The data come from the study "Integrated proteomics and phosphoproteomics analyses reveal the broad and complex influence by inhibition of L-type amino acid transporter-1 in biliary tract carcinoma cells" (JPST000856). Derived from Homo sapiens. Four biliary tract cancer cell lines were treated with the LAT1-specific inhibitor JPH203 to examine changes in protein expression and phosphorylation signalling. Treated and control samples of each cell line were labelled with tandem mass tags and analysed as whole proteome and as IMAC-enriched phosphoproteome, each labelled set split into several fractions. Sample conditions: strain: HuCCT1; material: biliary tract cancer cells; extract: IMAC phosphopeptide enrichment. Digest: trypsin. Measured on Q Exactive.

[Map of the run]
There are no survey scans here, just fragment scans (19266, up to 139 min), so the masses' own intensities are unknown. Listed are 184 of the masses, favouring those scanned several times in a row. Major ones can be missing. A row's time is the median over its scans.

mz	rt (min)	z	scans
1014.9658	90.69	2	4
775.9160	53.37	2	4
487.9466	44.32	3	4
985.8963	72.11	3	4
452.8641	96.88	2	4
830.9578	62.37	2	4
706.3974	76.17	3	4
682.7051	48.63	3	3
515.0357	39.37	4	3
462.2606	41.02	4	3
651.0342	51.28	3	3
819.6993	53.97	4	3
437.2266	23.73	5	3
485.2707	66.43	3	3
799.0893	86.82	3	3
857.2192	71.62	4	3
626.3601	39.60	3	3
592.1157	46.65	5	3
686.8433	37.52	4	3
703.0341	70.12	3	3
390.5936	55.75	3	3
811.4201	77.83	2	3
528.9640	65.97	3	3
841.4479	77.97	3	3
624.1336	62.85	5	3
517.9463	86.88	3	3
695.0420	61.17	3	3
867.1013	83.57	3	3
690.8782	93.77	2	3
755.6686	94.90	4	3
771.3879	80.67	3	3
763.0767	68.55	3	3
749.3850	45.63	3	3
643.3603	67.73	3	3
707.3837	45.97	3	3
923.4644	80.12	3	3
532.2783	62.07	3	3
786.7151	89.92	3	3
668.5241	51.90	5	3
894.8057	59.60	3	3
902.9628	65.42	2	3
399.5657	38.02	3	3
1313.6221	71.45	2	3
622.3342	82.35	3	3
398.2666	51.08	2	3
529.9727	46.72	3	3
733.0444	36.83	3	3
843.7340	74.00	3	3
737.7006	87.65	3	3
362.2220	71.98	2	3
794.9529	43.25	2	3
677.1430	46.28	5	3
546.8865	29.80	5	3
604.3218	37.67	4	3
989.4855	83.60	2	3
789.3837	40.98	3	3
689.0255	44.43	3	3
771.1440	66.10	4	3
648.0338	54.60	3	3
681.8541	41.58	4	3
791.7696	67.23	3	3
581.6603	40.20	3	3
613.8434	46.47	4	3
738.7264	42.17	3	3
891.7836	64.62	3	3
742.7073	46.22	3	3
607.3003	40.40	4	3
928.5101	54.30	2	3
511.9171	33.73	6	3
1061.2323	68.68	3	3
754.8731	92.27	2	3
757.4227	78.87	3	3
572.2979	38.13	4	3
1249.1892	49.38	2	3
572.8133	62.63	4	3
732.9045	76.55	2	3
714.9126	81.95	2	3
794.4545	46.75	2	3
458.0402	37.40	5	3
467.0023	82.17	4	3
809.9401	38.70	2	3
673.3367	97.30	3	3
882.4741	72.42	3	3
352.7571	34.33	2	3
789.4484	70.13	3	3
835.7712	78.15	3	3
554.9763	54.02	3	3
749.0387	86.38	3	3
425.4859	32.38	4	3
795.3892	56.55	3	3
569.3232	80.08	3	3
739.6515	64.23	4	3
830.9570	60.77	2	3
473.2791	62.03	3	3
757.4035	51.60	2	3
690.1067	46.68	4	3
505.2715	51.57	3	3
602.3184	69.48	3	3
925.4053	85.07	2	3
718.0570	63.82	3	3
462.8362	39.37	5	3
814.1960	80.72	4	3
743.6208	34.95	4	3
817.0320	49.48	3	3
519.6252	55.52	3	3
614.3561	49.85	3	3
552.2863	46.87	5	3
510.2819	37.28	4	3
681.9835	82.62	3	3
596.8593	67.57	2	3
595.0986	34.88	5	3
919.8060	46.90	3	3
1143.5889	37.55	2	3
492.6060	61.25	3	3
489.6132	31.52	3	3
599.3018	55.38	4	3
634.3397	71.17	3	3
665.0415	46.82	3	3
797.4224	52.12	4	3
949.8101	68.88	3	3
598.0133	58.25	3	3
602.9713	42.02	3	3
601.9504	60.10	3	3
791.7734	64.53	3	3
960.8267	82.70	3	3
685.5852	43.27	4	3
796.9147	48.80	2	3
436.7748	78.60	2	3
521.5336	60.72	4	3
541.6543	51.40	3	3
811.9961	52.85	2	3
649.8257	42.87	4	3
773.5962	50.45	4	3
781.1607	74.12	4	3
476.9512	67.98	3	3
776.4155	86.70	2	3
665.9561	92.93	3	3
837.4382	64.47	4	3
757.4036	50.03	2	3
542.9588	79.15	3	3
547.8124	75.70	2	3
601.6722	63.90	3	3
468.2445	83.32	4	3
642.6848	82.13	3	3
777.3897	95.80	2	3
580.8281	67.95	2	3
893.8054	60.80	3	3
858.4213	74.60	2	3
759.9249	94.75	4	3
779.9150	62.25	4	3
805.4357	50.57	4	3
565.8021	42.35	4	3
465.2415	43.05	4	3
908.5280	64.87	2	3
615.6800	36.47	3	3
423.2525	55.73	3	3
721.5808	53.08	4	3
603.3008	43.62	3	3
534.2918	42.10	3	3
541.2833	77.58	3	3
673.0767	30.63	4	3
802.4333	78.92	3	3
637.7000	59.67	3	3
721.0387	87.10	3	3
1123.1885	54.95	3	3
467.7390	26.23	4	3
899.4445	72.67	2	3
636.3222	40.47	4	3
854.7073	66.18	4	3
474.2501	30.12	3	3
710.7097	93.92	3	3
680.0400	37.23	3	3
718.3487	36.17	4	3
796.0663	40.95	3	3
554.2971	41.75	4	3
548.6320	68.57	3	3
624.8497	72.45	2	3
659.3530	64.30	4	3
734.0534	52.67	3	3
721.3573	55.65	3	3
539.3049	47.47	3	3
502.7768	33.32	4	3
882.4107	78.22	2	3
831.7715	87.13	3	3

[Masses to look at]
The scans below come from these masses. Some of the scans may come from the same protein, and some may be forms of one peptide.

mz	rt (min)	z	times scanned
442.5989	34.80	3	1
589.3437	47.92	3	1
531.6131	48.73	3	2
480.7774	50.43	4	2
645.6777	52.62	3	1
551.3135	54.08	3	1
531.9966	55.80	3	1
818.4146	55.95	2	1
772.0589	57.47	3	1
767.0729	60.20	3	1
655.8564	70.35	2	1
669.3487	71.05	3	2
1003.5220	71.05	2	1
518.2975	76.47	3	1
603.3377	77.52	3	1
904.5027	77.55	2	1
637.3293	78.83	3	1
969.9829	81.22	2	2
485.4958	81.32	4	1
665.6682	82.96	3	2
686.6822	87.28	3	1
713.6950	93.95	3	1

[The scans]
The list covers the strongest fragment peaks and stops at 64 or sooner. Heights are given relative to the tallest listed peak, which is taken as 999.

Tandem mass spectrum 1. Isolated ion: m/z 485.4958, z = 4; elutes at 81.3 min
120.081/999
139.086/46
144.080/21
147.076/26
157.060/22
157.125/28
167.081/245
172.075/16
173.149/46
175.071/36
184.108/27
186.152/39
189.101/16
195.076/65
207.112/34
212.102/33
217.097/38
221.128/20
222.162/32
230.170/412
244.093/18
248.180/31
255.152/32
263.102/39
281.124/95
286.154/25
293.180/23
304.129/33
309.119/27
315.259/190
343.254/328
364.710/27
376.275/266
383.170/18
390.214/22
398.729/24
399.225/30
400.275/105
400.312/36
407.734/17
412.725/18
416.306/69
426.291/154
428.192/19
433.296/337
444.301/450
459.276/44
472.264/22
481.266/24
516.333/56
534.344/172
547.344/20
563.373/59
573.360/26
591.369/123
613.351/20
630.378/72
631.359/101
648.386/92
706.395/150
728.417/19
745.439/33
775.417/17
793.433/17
Peaks accounted for: 376.275: y1 | 433.296: y2 | 534.344: y3 | 648.386: y4 | 745.439: y5 | 343.254: b1 | 444.301: b2 | 591.369: b3 | 706.395: b4 | 793.433: b5 | 516.333: y3-H2O | 630.378: y4-H2O | 631.359: y4-NH3 | 728.417: y5-NH3 | 364.710: y5-NH3^2+ | 407.734: y6-H3PO4^2+ | 481.266: y7-H3PO4^2+ | 426.291: b2-H2O | 573.360: b3-H2O | 775.417: b5-H2O | 315.259: a1 | 416.306: a2 | 563.373: a3 | 147.076: int(SS-CO) | 157.060: int(SS-H2O) | 175.071: int(SS) | 184.108: int(PN-CO) | 212.102: int(PN) | 263.102: int(FD) | 120.081: immonium F | 230.170: tag ion
Best hit: (+229.16)-LTFDSSFS(+79.97)PNTGK(+229.16)
Confidence: very strong, 98%

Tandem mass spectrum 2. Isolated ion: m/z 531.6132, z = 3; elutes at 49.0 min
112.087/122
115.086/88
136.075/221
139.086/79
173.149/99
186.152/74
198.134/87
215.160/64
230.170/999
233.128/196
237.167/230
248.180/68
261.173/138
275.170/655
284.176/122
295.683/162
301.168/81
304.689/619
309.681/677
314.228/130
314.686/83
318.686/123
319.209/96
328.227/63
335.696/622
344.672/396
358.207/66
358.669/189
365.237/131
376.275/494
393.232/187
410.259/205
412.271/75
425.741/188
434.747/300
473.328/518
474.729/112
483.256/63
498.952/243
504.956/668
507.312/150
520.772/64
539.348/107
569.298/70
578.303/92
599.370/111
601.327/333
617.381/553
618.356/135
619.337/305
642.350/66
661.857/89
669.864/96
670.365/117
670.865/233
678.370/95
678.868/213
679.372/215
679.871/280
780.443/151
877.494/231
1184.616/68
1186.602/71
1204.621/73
Peaks accounted for: 376.275: y1 | 473.328: y2 | 237.167: y2^2+ | 617.381: y4 | 780.443: y5 | 877.494: y6 | 393.232: b1 | 275.170: b2^2+ | 358.669: b3^2+ | 599.370: y4-H2O | 618.356: b3-H3PO4 | 309.681: b3-H3PO4^2+ | 358.207: b4-H3PO4^2+ | 483.256: b6-H3PO4^2+ | 365.237: a1 | 498.952: p-H3PO4^3+ | 112.087: immonium R-NH3 | 136.075: immonium Y | 230.170: tag ion
Best hit: (+229.16)-YRS(+79.97)PYSGPK(+229.16)
Confidence: very strong, 99%

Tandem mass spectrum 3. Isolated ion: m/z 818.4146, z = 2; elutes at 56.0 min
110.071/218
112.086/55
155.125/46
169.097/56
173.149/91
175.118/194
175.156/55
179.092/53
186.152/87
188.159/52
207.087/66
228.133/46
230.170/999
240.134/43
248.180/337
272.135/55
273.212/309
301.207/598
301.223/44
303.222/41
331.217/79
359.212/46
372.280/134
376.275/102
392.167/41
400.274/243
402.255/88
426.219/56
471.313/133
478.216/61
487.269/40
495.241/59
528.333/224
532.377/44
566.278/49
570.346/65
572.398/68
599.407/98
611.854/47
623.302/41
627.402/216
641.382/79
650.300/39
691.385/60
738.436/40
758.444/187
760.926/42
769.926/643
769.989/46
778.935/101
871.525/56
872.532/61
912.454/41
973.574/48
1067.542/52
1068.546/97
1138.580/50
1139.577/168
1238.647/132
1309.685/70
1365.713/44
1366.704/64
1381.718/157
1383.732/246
Peaks accounted for: 175.118: y1 | 426.219: y3 | 301.207: b1 | 400.274: b2 | 471.313: b3 | 528.333: b4 | 627.402: b5 | 758.444: b6 | 871.525: b7 | 272.135: y2-NH3 | 495.241: y4-H3PO4 | 566.278: y5-H3PO4 | 1067.542: y10-H3PO4 | 1138.580: y11-H3PO4 | 273.212: a1 | 372.280: a2 | 599.407: a5 | 228.133: int(VAG) | 110.071: immonium H | 112.086: immonium R-NH3 | 230.170: tag ion | 872.532: b7 M+1
Best hit: (+229.16)-AVAGVMITAS(+79.97)HNR
Confidence: strong, 95%

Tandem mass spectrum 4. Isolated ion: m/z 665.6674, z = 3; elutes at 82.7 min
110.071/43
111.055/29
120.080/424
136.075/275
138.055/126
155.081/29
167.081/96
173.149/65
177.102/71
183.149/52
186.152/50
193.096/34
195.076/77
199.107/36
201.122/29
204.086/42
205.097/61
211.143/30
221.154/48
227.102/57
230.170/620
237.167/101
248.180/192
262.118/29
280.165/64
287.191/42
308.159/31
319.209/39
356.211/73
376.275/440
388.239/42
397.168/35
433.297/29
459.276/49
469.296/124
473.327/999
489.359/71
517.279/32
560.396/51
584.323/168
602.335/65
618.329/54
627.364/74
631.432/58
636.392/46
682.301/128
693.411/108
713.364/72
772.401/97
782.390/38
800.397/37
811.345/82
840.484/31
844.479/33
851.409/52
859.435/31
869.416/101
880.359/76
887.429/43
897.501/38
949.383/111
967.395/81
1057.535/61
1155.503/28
Peaks accounted for: 376.275: y1 | 473.327: y2 | 237.167: y2^2+ | 636.392: y3 | 693.411: y4 | 840.484: y5 | 897.501: y6 | 287.191: b1 | 682.301: b4 | 811.345: b5 | 1155.503: b9 | 356.211: b2-H3PO4 | 469.296: b3-H3PO4 | 584.323: b4-H3PO4 | 713.364: b5-H3PO4 | 800.397: b6-H3PO4 | 880.359: b6-H2O | 887.429: b7-H3PO4 | 967.395: b7-H2O | 1057.535: b9-H3PO4 | 177.102: int(GF-CO) | 201.122: int(SL) | 205.097: int(GF) | 262.118: int(GFG) | 120.080: immonium F | 136.075: immonium Y | 230.170: tag ion
Best hit: (+229.16)-GS(+79.97)LDESSLGFGYPK(+229.16)
Confidence: very strong, 99%

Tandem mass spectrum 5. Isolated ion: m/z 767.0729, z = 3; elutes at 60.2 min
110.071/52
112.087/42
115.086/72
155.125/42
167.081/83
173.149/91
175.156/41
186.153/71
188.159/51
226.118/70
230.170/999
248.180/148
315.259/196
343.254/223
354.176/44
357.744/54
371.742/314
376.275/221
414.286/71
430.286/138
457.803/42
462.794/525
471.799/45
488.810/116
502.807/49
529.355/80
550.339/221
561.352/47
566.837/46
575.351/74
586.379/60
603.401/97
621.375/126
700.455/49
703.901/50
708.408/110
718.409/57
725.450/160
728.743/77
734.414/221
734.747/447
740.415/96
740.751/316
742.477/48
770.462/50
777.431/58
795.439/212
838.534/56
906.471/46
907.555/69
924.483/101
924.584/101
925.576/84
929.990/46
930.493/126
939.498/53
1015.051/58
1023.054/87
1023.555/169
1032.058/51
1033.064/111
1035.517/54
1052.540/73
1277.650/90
Peaks accounted for: 376.275: y1 | 550.339: y3 | 621.375: y4 | 708.408: y5 | 795.439: y6 | 924.483: y7 | 1052.540: y8 | 1277.650: y10 | 343.254: b1 | 430.286: b2 | 529.355: b3 | 586.379: b4 | 742.477: b5 | 371.742: b5^2+ | 777.431: y6-H2O | 906.471: y7-H2O | 1035.517: y8-NH3 | 929.990: y16-H3PO4^2+ | 725.450: b5-NH3 | 838.534: b6-NH3 | 924.584: b7-H3PO4 | 462.794: b7-H3PO4^2+ | 575.351: b9-H3PO4^2+ | 703.901: b11-H3PO4^2+ | 315.259: a1 | 734.414: p-H3PO4^3+ | 226.118: int(PQ) | 354.176: int(PQQ) | 112.087: immonium R-NH3 | 230.170: tag ion | 734.747: p-H3PO4^3+ M+1
Best hit: (+229.16)-ISVGRLS(+79.97)PQQESSASSK(+229.16)
Confidence: very strong, 99%

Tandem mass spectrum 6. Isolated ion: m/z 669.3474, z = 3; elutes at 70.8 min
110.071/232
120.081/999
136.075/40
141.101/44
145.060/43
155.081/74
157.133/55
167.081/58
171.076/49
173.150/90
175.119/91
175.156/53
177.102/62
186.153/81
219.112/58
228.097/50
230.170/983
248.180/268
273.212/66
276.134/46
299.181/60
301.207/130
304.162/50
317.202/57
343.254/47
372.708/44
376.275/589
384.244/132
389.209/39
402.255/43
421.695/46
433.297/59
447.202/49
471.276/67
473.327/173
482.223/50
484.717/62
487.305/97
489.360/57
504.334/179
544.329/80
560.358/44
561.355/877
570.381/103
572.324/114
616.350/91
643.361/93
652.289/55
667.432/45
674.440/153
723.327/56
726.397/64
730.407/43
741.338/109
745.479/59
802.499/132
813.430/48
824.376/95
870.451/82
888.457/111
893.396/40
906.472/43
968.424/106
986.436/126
Peaks accounted for: 376.275: y1 | 504.334: y2 | 561.355: y3 | 674.440: y4 | 745.479: y5 | 802.499: y6 | 301.207: b1 | 402.255: b2 | 741.338: b5 | 986.436: b8 | 487.305: y2-NH3 | 544.329: y3-NH3 | 384.244: b2-H2O | 471.276: b3-H3PO4 | 572.324: b4-H3PO4 | 652.289: b4-H2O | 643.361: b5-H3PO4 | 723.327: b5-H2O | 824.376: b6-H2O | 888.457: b8-H3PO4 | 968.424: b8-H2O | 273.212: a1 | 145.060: int(SG) | 219.112: int(FA) | 276.134: int(GFA) | 120.081: immonium F | 230.170: tag ion
Best hit: (+229.16)-ATS(+79.97)TATSGFAGAIGQK(+229.16)
Confidence: weak, 50%
Could also be: (+229.16)-AT(+79.97)STATSGFAGAIGQK(+229.16) (weak, 45%)
The fragments leave the site open.

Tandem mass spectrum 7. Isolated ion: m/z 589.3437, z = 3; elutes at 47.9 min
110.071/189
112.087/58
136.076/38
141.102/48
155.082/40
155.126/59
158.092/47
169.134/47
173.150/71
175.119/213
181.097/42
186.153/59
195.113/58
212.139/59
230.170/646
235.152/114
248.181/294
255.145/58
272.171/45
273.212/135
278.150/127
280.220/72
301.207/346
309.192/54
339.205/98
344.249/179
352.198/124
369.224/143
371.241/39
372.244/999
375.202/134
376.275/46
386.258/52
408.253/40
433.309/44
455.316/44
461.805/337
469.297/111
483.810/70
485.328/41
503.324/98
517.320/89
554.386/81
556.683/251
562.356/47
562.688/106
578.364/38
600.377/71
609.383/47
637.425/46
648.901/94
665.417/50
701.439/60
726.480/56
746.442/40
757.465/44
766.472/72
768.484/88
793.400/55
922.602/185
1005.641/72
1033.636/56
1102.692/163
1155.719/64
Peaks accounted for: 175.119: y1 | 272.171: y2 | 369.224: y3 | 726.480: y4 | 922.602: y6 | 461.805: y6^2+ | 301.207: b1 | 372.244: b2 | 469.297: b3 | 158.092: y1-NH3 | 255.145: y2-NH3 | 352.198: y3-NH3 | 1005.641: y7-H3PO4 | 503.324: y7-H3PO4^2+ | 1102.692: y8-H3PO4 | 600.377: y9-H3PO4^2+ | 648.901: y10-H3PO4^2+ | 746.442: b6-H3PO4 | 273.212: a1 | 344.249: a2 | 556.683: p-H3PO4^3+ | 195.113: int(PP) | 455.316: int(K(+229.16)P) | 554.386: int(PVK(+229.16)) | 112.087: immonium R-NH3 | 230.170: tag ion
Best hit: (+229.16)-AAPPPT(+79.97)PVK(+229.16)PPR
Confidence: very strong, 99%

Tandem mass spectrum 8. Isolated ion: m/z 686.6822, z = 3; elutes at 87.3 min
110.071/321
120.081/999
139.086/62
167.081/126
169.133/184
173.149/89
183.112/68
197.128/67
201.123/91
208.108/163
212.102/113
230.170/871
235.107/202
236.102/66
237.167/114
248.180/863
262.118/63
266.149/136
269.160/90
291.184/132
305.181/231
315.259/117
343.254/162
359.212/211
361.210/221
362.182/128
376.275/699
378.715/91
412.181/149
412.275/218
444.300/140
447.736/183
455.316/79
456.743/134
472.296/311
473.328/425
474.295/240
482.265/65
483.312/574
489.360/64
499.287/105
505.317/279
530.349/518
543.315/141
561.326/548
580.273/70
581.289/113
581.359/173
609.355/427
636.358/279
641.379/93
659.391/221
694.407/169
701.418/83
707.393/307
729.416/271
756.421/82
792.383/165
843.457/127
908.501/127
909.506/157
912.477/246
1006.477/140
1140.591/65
Peaks accounted for: 376.275: y1 | 505.317: y2 | 636.358: y3 | 707.393: y4 | 361.210: b1 | 474.295: b2 | 561.326: b3 | 729.416: b5 | 843.457: b6 | 543.315: b3-H2O | 912.477: b7-H3PO4 | 1140.591: b9-H3PO4 | 701.418: a5 | 230.170: tag ion
Best hit: (+229.16)-MLSPANS(+79.97)LDIAMEK(+229.16)
Confidence: very strong, 99%

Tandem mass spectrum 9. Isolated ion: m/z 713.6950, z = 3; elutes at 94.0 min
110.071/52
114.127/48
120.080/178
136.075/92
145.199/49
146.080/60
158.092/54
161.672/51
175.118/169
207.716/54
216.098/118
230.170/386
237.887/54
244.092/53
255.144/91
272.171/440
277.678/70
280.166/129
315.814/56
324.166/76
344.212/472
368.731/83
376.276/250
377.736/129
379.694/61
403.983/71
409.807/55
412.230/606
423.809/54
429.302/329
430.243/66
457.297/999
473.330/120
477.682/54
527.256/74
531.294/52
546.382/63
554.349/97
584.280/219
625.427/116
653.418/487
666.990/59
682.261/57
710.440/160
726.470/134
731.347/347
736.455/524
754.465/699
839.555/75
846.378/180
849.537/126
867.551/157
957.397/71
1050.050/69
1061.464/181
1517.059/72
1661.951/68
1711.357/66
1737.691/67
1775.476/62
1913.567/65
Peaks accounted for: 175.118: y1 | 272.171: y2 | 682.261: y6 | 344.212: b1 | 457.297: b2 | 554.349: b3 | 653.418: b4 | 754.465: b5 | 867.551: b6 | 158.092: y1-NH3 | 255.144: y2-NH3 | 412.230: y4-H3PO4 | 527.256: y5-H3PO4 | 584.280: y6-H3PO4 | 731.347: y7-H3PO4 | 846.378: y8-H3PO4 | 1061.464: y10-H3PO4 | 736.455: b5-H2O | 849.537: b6-H2O | 429.302: a2 | 726.470: a5 | 839.555: a6 | 216.098: int(SQ) | 244.092: int(QD) | 120.080: immonium F | 230.170: tag ion
Best hit: (+229.16)-NLPVTIISQDFGDAS(+79.97)PR
Confidence: very strong, 99%

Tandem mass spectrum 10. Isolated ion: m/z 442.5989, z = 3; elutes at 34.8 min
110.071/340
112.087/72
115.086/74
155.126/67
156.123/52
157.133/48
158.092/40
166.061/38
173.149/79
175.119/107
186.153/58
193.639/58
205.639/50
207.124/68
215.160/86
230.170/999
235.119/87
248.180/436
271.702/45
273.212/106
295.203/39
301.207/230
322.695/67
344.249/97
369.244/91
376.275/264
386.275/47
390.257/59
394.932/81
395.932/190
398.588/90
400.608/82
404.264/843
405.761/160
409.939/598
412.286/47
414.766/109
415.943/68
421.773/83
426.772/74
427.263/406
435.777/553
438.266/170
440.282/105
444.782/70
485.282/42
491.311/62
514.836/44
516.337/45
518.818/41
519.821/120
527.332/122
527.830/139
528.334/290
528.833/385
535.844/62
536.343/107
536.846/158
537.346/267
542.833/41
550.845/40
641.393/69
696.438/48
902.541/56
Peaks accounted for: 376.275: y1 | 295.203: y3^2+ | 386.275: b1 | 193.639: b1^2+ | 421.773: y6-H3PO4^2+ | 440.282: b2-NH3 | 696.438: b5-H3PO4 | 426.772: b6-H3PO4^2+ | 409.939: p-H3PO4^3+ | 112.087: immonium R-NH3 | 230.170: tag ion
Best hit: (+229.16)-RALS(+79.97)GRK(+229.16)
Confidence: strong, 90%

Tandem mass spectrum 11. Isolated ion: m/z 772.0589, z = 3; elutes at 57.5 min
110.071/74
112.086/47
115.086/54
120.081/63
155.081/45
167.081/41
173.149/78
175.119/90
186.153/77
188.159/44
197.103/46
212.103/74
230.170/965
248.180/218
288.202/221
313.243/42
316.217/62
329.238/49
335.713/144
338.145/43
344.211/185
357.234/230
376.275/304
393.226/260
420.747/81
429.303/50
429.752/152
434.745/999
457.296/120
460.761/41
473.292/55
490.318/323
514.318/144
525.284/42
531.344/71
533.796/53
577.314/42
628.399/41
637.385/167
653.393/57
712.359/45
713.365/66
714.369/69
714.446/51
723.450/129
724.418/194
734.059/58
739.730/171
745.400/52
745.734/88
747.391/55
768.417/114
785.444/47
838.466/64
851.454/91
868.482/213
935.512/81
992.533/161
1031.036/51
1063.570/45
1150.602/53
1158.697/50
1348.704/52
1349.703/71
Peaks accounted for: 376.275: y1 | 490.318: y2 | 637.385: y3 | 724.418: y4 | 838.466: y5 | 935.512: y6 | 992.533: y7 | 1063.570: y8 | 1150.602: y9 | 1348.704: y11 | 344.211: b1 | 457.296: b2 | 514.318: b3 | 335.713: b4^2+ | 785.444: b5 | 393.226: b5^2+ | 473.292: y2-NH3 | 653.393: b4-NH3 | 768.417: b5-NH3 | 868.482: b6-H3PO4 | 434.745: b6-H3PO4^2+ | 533.796: b8-H3PO4^2+ | 577.314: b9-H3PO4^2+ | 316.217: a1 | 429.303: a2 | 155.081: int(GP) | 212.103: int(PN) | 112.086: immonium R-NH3 | 120.081: immonium F | 230.170: tag ion | 1349.703: y11 M+1
Best hit: (+229.16)-NIGRDT(+79.97)PTSAGPNSFNK(+229.16)
Confidence: very strong, 99%

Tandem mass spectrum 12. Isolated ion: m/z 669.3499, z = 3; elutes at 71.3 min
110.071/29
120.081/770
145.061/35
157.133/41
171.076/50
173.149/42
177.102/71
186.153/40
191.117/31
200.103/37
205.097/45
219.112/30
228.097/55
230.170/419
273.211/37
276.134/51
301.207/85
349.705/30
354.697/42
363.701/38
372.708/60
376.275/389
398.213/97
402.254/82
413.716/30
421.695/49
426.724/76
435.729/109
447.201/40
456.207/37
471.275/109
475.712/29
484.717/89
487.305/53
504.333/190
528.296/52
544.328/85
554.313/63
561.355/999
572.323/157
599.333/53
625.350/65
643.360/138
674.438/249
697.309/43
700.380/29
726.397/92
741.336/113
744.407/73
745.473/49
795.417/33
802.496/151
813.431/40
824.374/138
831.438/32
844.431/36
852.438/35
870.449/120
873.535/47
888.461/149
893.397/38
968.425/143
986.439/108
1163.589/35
Peaks accounted for: 376.275: y1 | 504.333: y2 | 561.355: y3 | 674.438: y4 | 745.473: y5 | 802.496: y6 | 873.535: y7 | 301.207: b1 | 402.254: b2 | 741.336: b5 | 986.439: b8 | 487.305: y2-NH3 | 544.328: y3-NH3 | 471.275: b3-H3PO4 | 572.323: b4-H3PO4 | 643.360: b5-H3PO4 | 744.407: b6-H3PO4 | 824.374: b6-H2O | 831.438: b7-H3PO4 | 888.461: b8-H3PO4 | 968.425: b8-H2O | 1163.589: b11-H3PO4 | 273.211: a1 | 145.061: int(SG) | 177.102: int(GF-CO) | 191.117: int(FA-CO) | 200.103: int(AGA) | 205.097: int(GF) | 219.112: int(FA) | 276.134: int(GFA) | 120.081: immonium F | 230.170: tag ion
Best hit: (+229.16)-ATS(+79.97)TATSGFAGAIGQK(+229.16)
Confidence: moderate, 70%
Could also be: (+229.16)-ATST(+79.97)ATSGFAGAIGQK(+229.16) (very weak, 25%)
The fragments leave the site open.

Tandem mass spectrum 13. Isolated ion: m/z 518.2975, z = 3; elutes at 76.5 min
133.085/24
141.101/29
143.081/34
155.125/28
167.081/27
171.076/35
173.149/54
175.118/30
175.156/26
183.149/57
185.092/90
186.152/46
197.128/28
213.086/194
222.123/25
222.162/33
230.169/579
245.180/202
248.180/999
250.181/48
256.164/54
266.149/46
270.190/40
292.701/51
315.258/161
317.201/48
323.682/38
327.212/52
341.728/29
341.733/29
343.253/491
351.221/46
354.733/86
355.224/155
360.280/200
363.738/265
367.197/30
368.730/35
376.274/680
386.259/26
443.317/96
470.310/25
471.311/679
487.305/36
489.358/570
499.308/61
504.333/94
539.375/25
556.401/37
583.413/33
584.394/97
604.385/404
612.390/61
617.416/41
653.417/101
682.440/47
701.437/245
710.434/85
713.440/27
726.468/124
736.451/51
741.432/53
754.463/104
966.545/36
Peaks accounted for: 376.274: y1 | 489.358: y2 | 245.180: y2^2+ | 604.385: y3 | 701.437: y4 | 351.221: y4^2+ | 343.253: b1 | 471.311: b2 | 584.394: b3 | 653.417: b4-H3PO4 | 754.463: b5-H3PO4 | 966.545: b7-H3PO4 | 315.258: a1 | 443.317: a2 | 556.401: a3 | 185.092: int(PD-CO) | 213.086: int(PD) | 230.169: tag ion
Best hit: (+229.16)-LQIS(+79.97)TPDIK(+229.16)
Confidence: strong, 85%
Could also be: (+229.16)-LQIST(+79.97)PDIK(+229.16) (very weak, 10%)
The fragments leave the site open.

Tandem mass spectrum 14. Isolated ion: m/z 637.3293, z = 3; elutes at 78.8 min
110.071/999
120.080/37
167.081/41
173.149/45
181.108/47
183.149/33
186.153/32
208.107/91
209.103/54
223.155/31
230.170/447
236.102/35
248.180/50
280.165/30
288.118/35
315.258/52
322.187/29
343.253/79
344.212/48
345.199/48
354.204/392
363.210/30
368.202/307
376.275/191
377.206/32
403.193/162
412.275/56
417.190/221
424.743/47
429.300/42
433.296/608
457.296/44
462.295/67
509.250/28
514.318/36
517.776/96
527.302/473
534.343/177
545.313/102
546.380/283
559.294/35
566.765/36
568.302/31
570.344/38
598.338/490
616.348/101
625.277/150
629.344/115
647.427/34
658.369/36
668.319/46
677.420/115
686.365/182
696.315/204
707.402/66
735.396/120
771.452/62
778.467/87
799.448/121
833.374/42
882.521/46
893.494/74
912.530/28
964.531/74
Peaks accounted for: 376.275: y1 | 433.296: y2 | 546.380: y3 | 677.420: y4 | 778.467: y5 | 893.494: y6 | 964.531: y7 | 343.253: b1 | 625.277: b3 | 696.315: b4 | 833.374: b5 | 417.190: b5^2+ | 509.250: b7^2+ | 566.765: b8^2+ | 412.275: b2-H3PO4 | 527.302: b3-H3PO4 | 598.338: b4-H3PO4 | 735.396: b5-H3PO4 | 368.202: b5-H3PO4^2+ | 424.743: b6-H3PO4^2+ | 517.776: b8-H3PO4^2+ | 568.302: b9-H3PO4^2+ | 315.258: a1 | 668.319: a4 | 181.108: int(AH-CO) | 209.103: int(AH) | 288.118: int(ADT) | 322.187: int(AHL) | 110.071: immonium H | 230.170: tag ion
Best hit: (+229.16)-IS(+79.97)DAHLADTMIGK(+229.16)
Confidence: strong, 90%

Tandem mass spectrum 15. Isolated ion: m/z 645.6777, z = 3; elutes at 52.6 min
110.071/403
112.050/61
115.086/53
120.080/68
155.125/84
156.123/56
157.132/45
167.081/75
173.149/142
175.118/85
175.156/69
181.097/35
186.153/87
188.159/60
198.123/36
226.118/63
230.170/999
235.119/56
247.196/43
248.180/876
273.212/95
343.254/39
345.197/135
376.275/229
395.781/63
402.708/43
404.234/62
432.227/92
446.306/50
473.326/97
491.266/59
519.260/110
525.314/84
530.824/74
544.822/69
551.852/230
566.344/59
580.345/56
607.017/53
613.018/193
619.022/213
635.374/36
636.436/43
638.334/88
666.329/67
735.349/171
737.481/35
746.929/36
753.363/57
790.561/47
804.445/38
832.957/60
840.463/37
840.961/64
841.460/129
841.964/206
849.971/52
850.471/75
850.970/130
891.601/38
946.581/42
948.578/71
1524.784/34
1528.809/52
Peaks accounted for: 376.275: y1 | 790.561: y3 | 395.781: y3^2+ | 891.601: y4 | 446.306: y4^2+ | 551.852: y6^2+ | 345.197: b1 | 432.227: b2 | 519.260: b3 | 666.329: b4 | 746.929: y10-H3PO4^2+ | 735.349: b5-H3PO4 | 404.234: a2 | 491.266: a3 | 638.334: a4 | 613.018: p-H3PO4^3+ | 120.080: immonium F | 230.170: tag ion
Best hit: (+229.16)-DSSFS(+79.97)PNTGK(+229.16)K(+229.16)
Confidence: very strong, 99%

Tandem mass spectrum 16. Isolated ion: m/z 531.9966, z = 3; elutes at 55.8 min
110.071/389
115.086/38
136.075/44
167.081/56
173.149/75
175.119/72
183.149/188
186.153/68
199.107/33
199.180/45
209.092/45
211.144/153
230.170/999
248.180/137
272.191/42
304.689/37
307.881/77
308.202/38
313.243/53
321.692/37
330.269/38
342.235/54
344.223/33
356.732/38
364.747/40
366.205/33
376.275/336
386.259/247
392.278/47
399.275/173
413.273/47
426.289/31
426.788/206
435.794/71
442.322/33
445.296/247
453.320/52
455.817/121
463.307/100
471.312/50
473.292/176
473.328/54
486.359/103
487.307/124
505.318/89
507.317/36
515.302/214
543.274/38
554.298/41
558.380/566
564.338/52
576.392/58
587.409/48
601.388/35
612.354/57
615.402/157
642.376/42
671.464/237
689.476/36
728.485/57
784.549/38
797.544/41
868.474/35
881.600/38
Peaks accounted for: nothing assigned
Best hit: unassigned

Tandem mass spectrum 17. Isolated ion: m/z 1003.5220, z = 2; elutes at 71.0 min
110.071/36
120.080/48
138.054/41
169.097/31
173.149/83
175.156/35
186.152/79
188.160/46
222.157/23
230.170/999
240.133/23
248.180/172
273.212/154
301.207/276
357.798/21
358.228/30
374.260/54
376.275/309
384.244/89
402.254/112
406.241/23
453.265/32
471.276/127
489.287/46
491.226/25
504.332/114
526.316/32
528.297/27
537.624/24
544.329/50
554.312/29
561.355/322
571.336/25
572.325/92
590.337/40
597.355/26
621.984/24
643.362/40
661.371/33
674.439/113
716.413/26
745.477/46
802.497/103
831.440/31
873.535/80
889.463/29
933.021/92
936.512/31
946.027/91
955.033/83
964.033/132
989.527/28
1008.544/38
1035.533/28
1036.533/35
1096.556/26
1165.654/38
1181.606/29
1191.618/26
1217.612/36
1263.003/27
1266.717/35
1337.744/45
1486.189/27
Peaks accounted for: 376.275: y1 | 504.332: y2 | 561.355: y3 | 674.439: y4 | 745.477: y5 | 802.497: y6 | 873.535: y7 | 301.207: b1 | 402.254: b2 | 489.287: b3 | 590.337: b4 | 661.371: b5 | 544.329: y3-NH3 | 384.244: b2-H2O | 471.276: b3-H2O | 572.325: b4-H2O | 643.362: b5-H2O | 831.440: b7-H3PO4 | 1035.533: b9-H3PO4 | 273.212: a1 | 374.260: a2 | 120.080: immonium F | 230.170: tag ion | 1036.533: b9-H3PO4 M+1
Best hit: (+229.16)-ATSTATS(+79.97)GFAGAIGQK(+229.16)
Confidence: weak, 50%
Could also be: (+229.16)-ATSTAT(+79.97)SGFAGAIGQK(+229.16) (weak, 45%)
The fragments leave the site open.

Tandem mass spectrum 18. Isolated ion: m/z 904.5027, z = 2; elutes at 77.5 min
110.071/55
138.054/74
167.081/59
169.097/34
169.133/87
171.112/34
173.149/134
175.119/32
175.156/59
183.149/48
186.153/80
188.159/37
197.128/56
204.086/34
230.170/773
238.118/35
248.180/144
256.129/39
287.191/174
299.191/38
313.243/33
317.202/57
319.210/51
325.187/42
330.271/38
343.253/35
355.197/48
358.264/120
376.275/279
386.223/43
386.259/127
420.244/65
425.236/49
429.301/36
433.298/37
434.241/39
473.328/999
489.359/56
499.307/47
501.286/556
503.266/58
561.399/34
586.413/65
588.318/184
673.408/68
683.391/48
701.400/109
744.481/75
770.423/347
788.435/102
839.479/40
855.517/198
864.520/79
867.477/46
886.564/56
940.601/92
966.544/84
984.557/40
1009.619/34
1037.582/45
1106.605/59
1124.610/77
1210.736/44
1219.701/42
Peaks accounted for: 376.275: y1 | 473.328: y2 | 586.413: y3 | 744.481: y5 | 940.601: y7 | 287.191: b1 | 386.259: b2 | 501.286: b3 | 588.318: b4 | 701.400: b5 | 1009.619: y8-H3PO4 | 683.391: b5-H2O | 770.423: b6-H3PO4 | 867.477: b7-H3PO4 | 966.544: b8-H3PO4 | 1037.582: b9-H3PO4 | 1124.610: b10-H3PO4 | 358.264: a2 | 673.408: a5 | 855.517: p-H3PO4^2+ | 169.133: int(PV-CO) | 171.112: int(VA) | 197.128: int(PV) | 355.197: int(PVAS) | 230.170: tag ion
Best hit: (+229.16)-GVDSLS(+79.97)PVASLPK(+229.16)
Confidence: very strong, 99%

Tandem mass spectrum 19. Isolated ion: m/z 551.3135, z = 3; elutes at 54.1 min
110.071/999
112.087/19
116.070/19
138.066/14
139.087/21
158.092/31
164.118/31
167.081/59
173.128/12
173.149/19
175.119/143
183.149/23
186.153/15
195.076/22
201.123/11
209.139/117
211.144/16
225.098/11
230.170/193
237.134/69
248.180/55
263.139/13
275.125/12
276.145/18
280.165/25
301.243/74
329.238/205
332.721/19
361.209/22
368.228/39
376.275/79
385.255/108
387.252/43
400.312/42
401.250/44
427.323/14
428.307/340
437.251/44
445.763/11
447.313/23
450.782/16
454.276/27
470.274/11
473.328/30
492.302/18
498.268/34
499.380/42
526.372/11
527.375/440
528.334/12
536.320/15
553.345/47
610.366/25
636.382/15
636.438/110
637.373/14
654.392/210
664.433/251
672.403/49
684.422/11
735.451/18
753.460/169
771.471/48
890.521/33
Peaks accounted for: 175.119: y1 | 385.255: y3 | 329.238: b1 | 428.307: b2 | 527.375: b3 | 664.433: b4 | 332.721: b4^2+ | 401.250: b5^2+ | 450.782: b6^2+ | 158.092: y1-NH3 | 368.228: y3-NH3 | 454.276: y4-H3PO4 | 553.345: y5-H3PO4 | 654.392: y6-H3PO4 | 753.460: y7-H3PO4 | 890.521: y8-H3PO4 | 445.763: y8-H3PO4^2+ | 492.302: b7-H2O^2+ | 301.243: a1 | 400.312: a2 | 499.380: a3 | 636.438: a4 | 173.128: int(VT-CO) | 183.149: int(PL-CO) | 201.123: int(VT) | 209.139: int(VH-CO) | 211.144: int(PL) | 237.134: int(VH) | 275.125: int(HH) | 437.251: int(HVTV) | 110.071: immonium H | 112.087: immonium R-NH3 | 230.170: tag ion
Best hit: (+229.16)-VVVHHVTVS(+79.97)PLR
Confidence: strong, 95%
Could also be: (+229.16)-VVVHHVT(+79.97)VSPLR (very weak, 5%)
The fragments leave the site open.

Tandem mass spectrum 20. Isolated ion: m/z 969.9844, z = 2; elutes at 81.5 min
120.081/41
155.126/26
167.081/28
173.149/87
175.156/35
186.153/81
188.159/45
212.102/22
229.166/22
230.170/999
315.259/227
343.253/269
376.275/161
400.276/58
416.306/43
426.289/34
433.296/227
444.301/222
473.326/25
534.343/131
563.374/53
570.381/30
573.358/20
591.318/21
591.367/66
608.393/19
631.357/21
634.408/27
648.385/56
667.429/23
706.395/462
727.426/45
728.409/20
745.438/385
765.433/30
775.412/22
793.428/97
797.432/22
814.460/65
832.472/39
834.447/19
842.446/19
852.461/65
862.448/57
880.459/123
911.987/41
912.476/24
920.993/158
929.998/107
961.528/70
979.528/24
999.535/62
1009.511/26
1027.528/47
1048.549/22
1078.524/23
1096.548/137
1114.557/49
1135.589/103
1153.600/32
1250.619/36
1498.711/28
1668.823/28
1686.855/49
The same neutral mass as scan 1, at another charge and at about the same time. Recurring here: that scan's b3, b4, b5, y1, y2, y3, y4 and y5.
Peaks accounted for: 376.275: y1 | 433.296: y2 | 534.343: y3 | 648.385: y4 | 745.438: y5 | 343.253: b1 | 444.301: b2 | 591.367: b3 | 706.395: b4 | 793.428: b5 | 880.459: b6 | 1027.528: b7 | 631.357: y4-NH3 | 727.426: y5-H2O | 728.409: y5-NH3 | 814.460: y6-H3PO4 | 961.528: y7-H3PO4 | 1135.589: y9-H3PO4 | 1250.619: y10-H3PO4 | 426.289: b2-H2O | 573.358: b3-H2O | 775.412: b5-H2O | 862.448: b6-H2O | 1009.511: b7-H2O | 1096.548: b8-H3PO4 | 315.259: a1 | 416.306: a2 | 563.374: a3 | 765.433: a5 | 852.461: a6 | 999.535: a7 | 920.993: p-H3PO4^2+ | 212.102: int(PN) | 120.081: immonium F | 230.170: tag ion
Best hit: (+229.16)-LTFDSSFS(+79.97)PNTGK(+229.16)
Confidence: very strong, 99%

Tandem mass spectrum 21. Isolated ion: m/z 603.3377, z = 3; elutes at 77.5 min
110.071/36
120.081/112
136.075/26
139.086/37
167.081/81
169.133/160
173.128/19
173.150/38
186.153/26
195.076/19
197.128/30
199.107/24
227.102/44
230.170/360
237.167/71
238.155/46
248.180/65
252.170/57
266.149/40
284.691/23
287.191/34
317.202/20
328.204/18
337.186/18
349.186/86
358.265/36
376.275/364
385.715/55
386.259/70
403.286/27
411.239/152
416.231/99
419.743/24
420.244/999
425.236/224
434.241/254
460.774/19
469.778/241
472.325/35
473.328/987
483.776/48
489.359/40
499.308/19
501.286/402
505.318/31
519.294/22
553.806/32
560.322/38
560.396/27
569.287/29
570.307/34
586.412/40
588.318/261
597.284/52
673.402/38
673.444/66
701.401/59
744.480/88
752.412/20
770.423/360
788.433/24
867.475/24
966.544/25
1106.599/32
Same neutral mass as scan 18, at another charge and at about the same time. Recurring here: that scan's b2, b3, b4, b5, y1, y2, y3 and y5.
Peaks accounted for: 376.275: y1 | 473.328: y2 | 237.167: y2^2+ | 586.412: y3 | 673.444: y4 | 744.480: y5 | 287.191: b1 | 386.259: b2 | 501.286: b3 | 588.318: b4 | 701.401: b5 | 505.318: y8-H3PO4^2+ | 570.307: b4-H2O | 770.423: b6-H3PO4 | 867.475: b7-H3PO4 | 966.544: b8-H3PO4 | 358.265: a2 | 560.322: a4 | 673.402: a5 | 169.133: int(PV-CO) | 197.128: int(PV) | 230.170: tag ion
Best hit: (+229.16)-GVDSLS(+79.97)PVASLPK(+229.16)
Confidence: very strong, 99%

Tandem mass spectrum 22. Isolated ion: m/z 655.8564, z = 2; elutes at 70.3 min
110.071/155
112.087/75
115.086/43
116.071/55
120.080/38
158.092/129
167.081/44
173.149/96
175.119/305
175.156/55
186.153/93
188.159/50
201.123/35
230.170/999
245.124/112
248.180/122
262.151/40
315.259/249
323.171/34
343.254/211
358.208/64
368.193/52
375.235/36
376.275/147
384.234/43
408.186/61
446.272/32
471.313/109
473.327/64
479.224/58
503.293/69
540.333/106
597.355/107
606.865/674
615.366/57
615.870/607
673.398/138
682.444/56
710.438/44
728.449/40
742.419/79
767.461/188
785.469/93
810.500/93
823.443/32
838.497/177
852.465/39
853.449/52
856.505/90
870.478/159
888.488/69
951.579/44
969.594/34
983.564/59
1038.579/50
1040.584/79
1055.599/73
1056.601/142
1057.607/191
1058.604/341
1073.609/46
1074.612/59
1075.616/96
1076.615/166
Peaks accounted for: 175.119: y1 | 262.151: y2 | 375.235: y3 | 446.272: y4 | 503.293: y5 | 673.398: y7 | 343.254: b1 | 471.313: b2 | 158.092: y1-NH3 | 245.124: y2-NH3 | 358.208: y3-NH3 | 742.419: y8-H3PO4 | 870.478: y9-H3PO4 | 540.333: b3-H3PO4 | 597.355: b4-H3PO4 | 710.438: b5-H3PO4 | 767.461: b6-H3PO4 | 838.497: b7-H3PO4 | 951.579: b8-H3PO4 | 315.259: a1 | 606.865: p-H3PO4^2+ | 112.087: immonium R-NH3 | 230.170: tag ion
Best hit: (+229.16)-IQS(+79.97)GLGALSR
Confidence: very strong, 99%

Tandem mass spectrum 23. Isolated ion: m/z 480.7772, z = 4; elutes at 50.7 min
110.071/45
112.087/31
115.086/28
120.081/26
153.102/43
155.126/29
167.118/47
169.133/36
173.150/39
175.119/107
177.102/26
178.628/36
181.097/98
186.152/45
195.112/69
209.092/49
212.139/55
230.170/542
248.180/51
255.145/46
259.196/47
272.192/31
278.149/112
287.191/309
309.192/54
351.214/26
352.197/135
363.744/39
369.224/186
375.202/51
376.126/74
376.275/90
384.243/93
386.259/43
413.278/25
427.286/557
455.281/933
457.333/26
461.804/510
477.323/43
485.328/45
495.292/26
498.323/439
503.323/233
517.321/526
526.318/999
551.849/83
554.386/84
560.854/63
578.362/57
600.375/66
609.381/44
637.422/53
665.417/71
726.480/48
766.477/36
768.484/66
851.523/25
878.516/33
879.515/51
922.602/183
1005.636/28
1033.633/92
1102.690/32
Compared with scan 7, this peptide measures about 154.07 Da heavier. The peaks in common include scan 7's y1, y3, y4, y6 and y6^2+. Moved by the same mass: scan 7's b1 to 455.281 (b3 here), b2 to 526.318 (b4 here).
Peaks accounted for: 175.119: y1 | 369.224: y3 | 726.480: y4 | 363.744: y4^2+ | 413.278: y5^2+ | 922.602: y6 | 461.804: y6^2+ | 287.191: b1 | 384.243: b2 | 455.281: b3 | 526.318: b4 | 255.145: y2-NH3 | 351.214: y3-H2O | 352.197: y3-NH3 | 1005.636: y7-H3PO4 | 503.323: y7-H3PO4^2+ | 1102.690: y8-H3PO4 | 551.849: y8-H3PO4^2+ | 600.375: y9-H3PO4^2+ | 259.196: a1 | 427.286: a3 | 498.323: a4 | 167.118: int(PP-CO) | 195.112: int(PP) | 376.126: int(PPT(+79.97)) | 457.333: int(VK(+229.16)) | 554.386: int(PVK(+229.16)) | 112.087: immonium R-NH3 | 230.170: tag ion
Best hit: (+229.16)-GPAAPPPT(+79.97)PVK(+229.16)PPR
Confidence: very strong, 99%

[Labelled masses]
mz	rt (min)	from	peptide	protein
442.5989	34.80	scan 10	(+229.16)-RALS(+79.97)GRK(+229.16)	CAVIN3
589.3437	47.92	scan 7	(+229.16)-AAPPPT(+79.97)PVK(+229.16)PPR	CAVIN3
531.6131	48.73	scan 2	(+229.16)-YRS(+79.97)PYSGPK(+229.16)	RBM39
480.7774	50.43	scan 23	(+229.16)-GPAAPPPT(+79.97)PVK(+229.16)PPR	CAVIN3
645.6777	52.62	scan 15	(+229.16)-DSSFS(+79.97)PNTGK(+229.16)K(+229.16)	VDAC1
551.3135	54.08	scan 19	(+229.16)-VVVHHVTVS(+79.97)PLR (site uncertain)	HIVEP1
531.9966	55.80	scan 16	unlabelled	-
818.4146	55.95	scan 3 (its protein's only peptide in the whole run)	(+229.16)-AVAGVMITAS(+79.97)HNR	PGM2L1 (rests on one peptide)
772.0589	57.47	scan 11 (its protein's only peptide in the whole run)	(+229.16)-NIGRDT(+79.97)PTSAGPNSFNK(+229.16)	PCNP (rests on one peptide)
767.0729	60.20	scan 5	(+229.16)-ISVGRLS(+79.97)PQQESSASSK(+229.16)	HIVEP1
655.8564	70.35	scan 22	(+229.16)-IQS(+79.97)GLGALSR	CAVIN3
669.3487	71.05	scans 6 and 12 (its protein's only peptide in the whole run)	(+229.16)-ATS(+79.97)TATSGFAGAIGQK(+229.16) (site uncertain)	HSD17B4 (rests on one peptide)
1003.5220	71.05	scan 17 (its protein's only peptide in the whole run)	(+229.16)-ATSTATS(+79.97)GFAGAIGQK(+229.16) (site uncertain)	HSD17B4 (rests on one peptide)
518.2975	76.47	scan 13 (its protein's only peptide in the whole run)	(+229.16)-LQIS(+79.97)TPDIK(+229.16) (site uncertain)	IRF6 (rests on one peptide)
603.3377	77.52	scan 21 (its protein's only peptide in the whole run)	(+229.16)-GVDSLS(+79.97)PVASLPK(+229.16)	ZMYM2 (rests on one peptide)
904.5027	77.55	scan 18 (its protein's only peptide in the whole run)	(+229.16)-GVDSLS(+79.97)PVASLPK(+229.16)	ZMYM2 (rests on one peptide)
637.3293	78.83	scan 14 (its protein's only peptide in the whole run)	(+229.16)-IS(+79.97)DAHLADTMIGK(+229.16)	SPIN1 (rests on one peptide)
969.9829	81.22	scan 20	(+229.16)-LTFDSSFS(+79.97)PNTGK(+229.16)	VDAC1
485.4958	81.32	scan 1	(+229.16)-LTFDSSFS(+79.97)PNTGK(+229.16)	VDAC1
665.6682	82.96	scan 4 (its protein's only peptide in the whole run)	(+229.16)-GS(+79.97)LDESSLGFGYPK(+229.16)	TRAF4 (rests on one peptide)
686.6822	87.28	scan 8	(+229.16)-MLSPANS(+79.97)LDIAMEK(+229.16)	HIVEP1
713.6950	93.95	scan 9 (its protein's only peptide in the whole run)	(+229.16)-NLPVTIISQDFGDAS(+79.97)PR	CARD11 (rests on one peptide)

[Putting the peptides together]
- Scans 1, 15 and 20: 2 peptides of Non-selective voltage-gated ion channel VDAC1 (VDAC1, P21796). These scans cover residues 97-110 of its 283 residues.
- Scans 5, 8 and 19: 3 peptides of Zinc finger protein 40 (HIVEP1, P15822). These scans cover residues 563-574, 1729-1745 and 1747-1760 of its 2718 residues.
- Scans 7, 10, 22 and 23: 4 peptides of Caveolae-associated protein 3 (CAVIN3, Q969G5). These scans cover residues 60-69 and 191-211 of its 261 residues.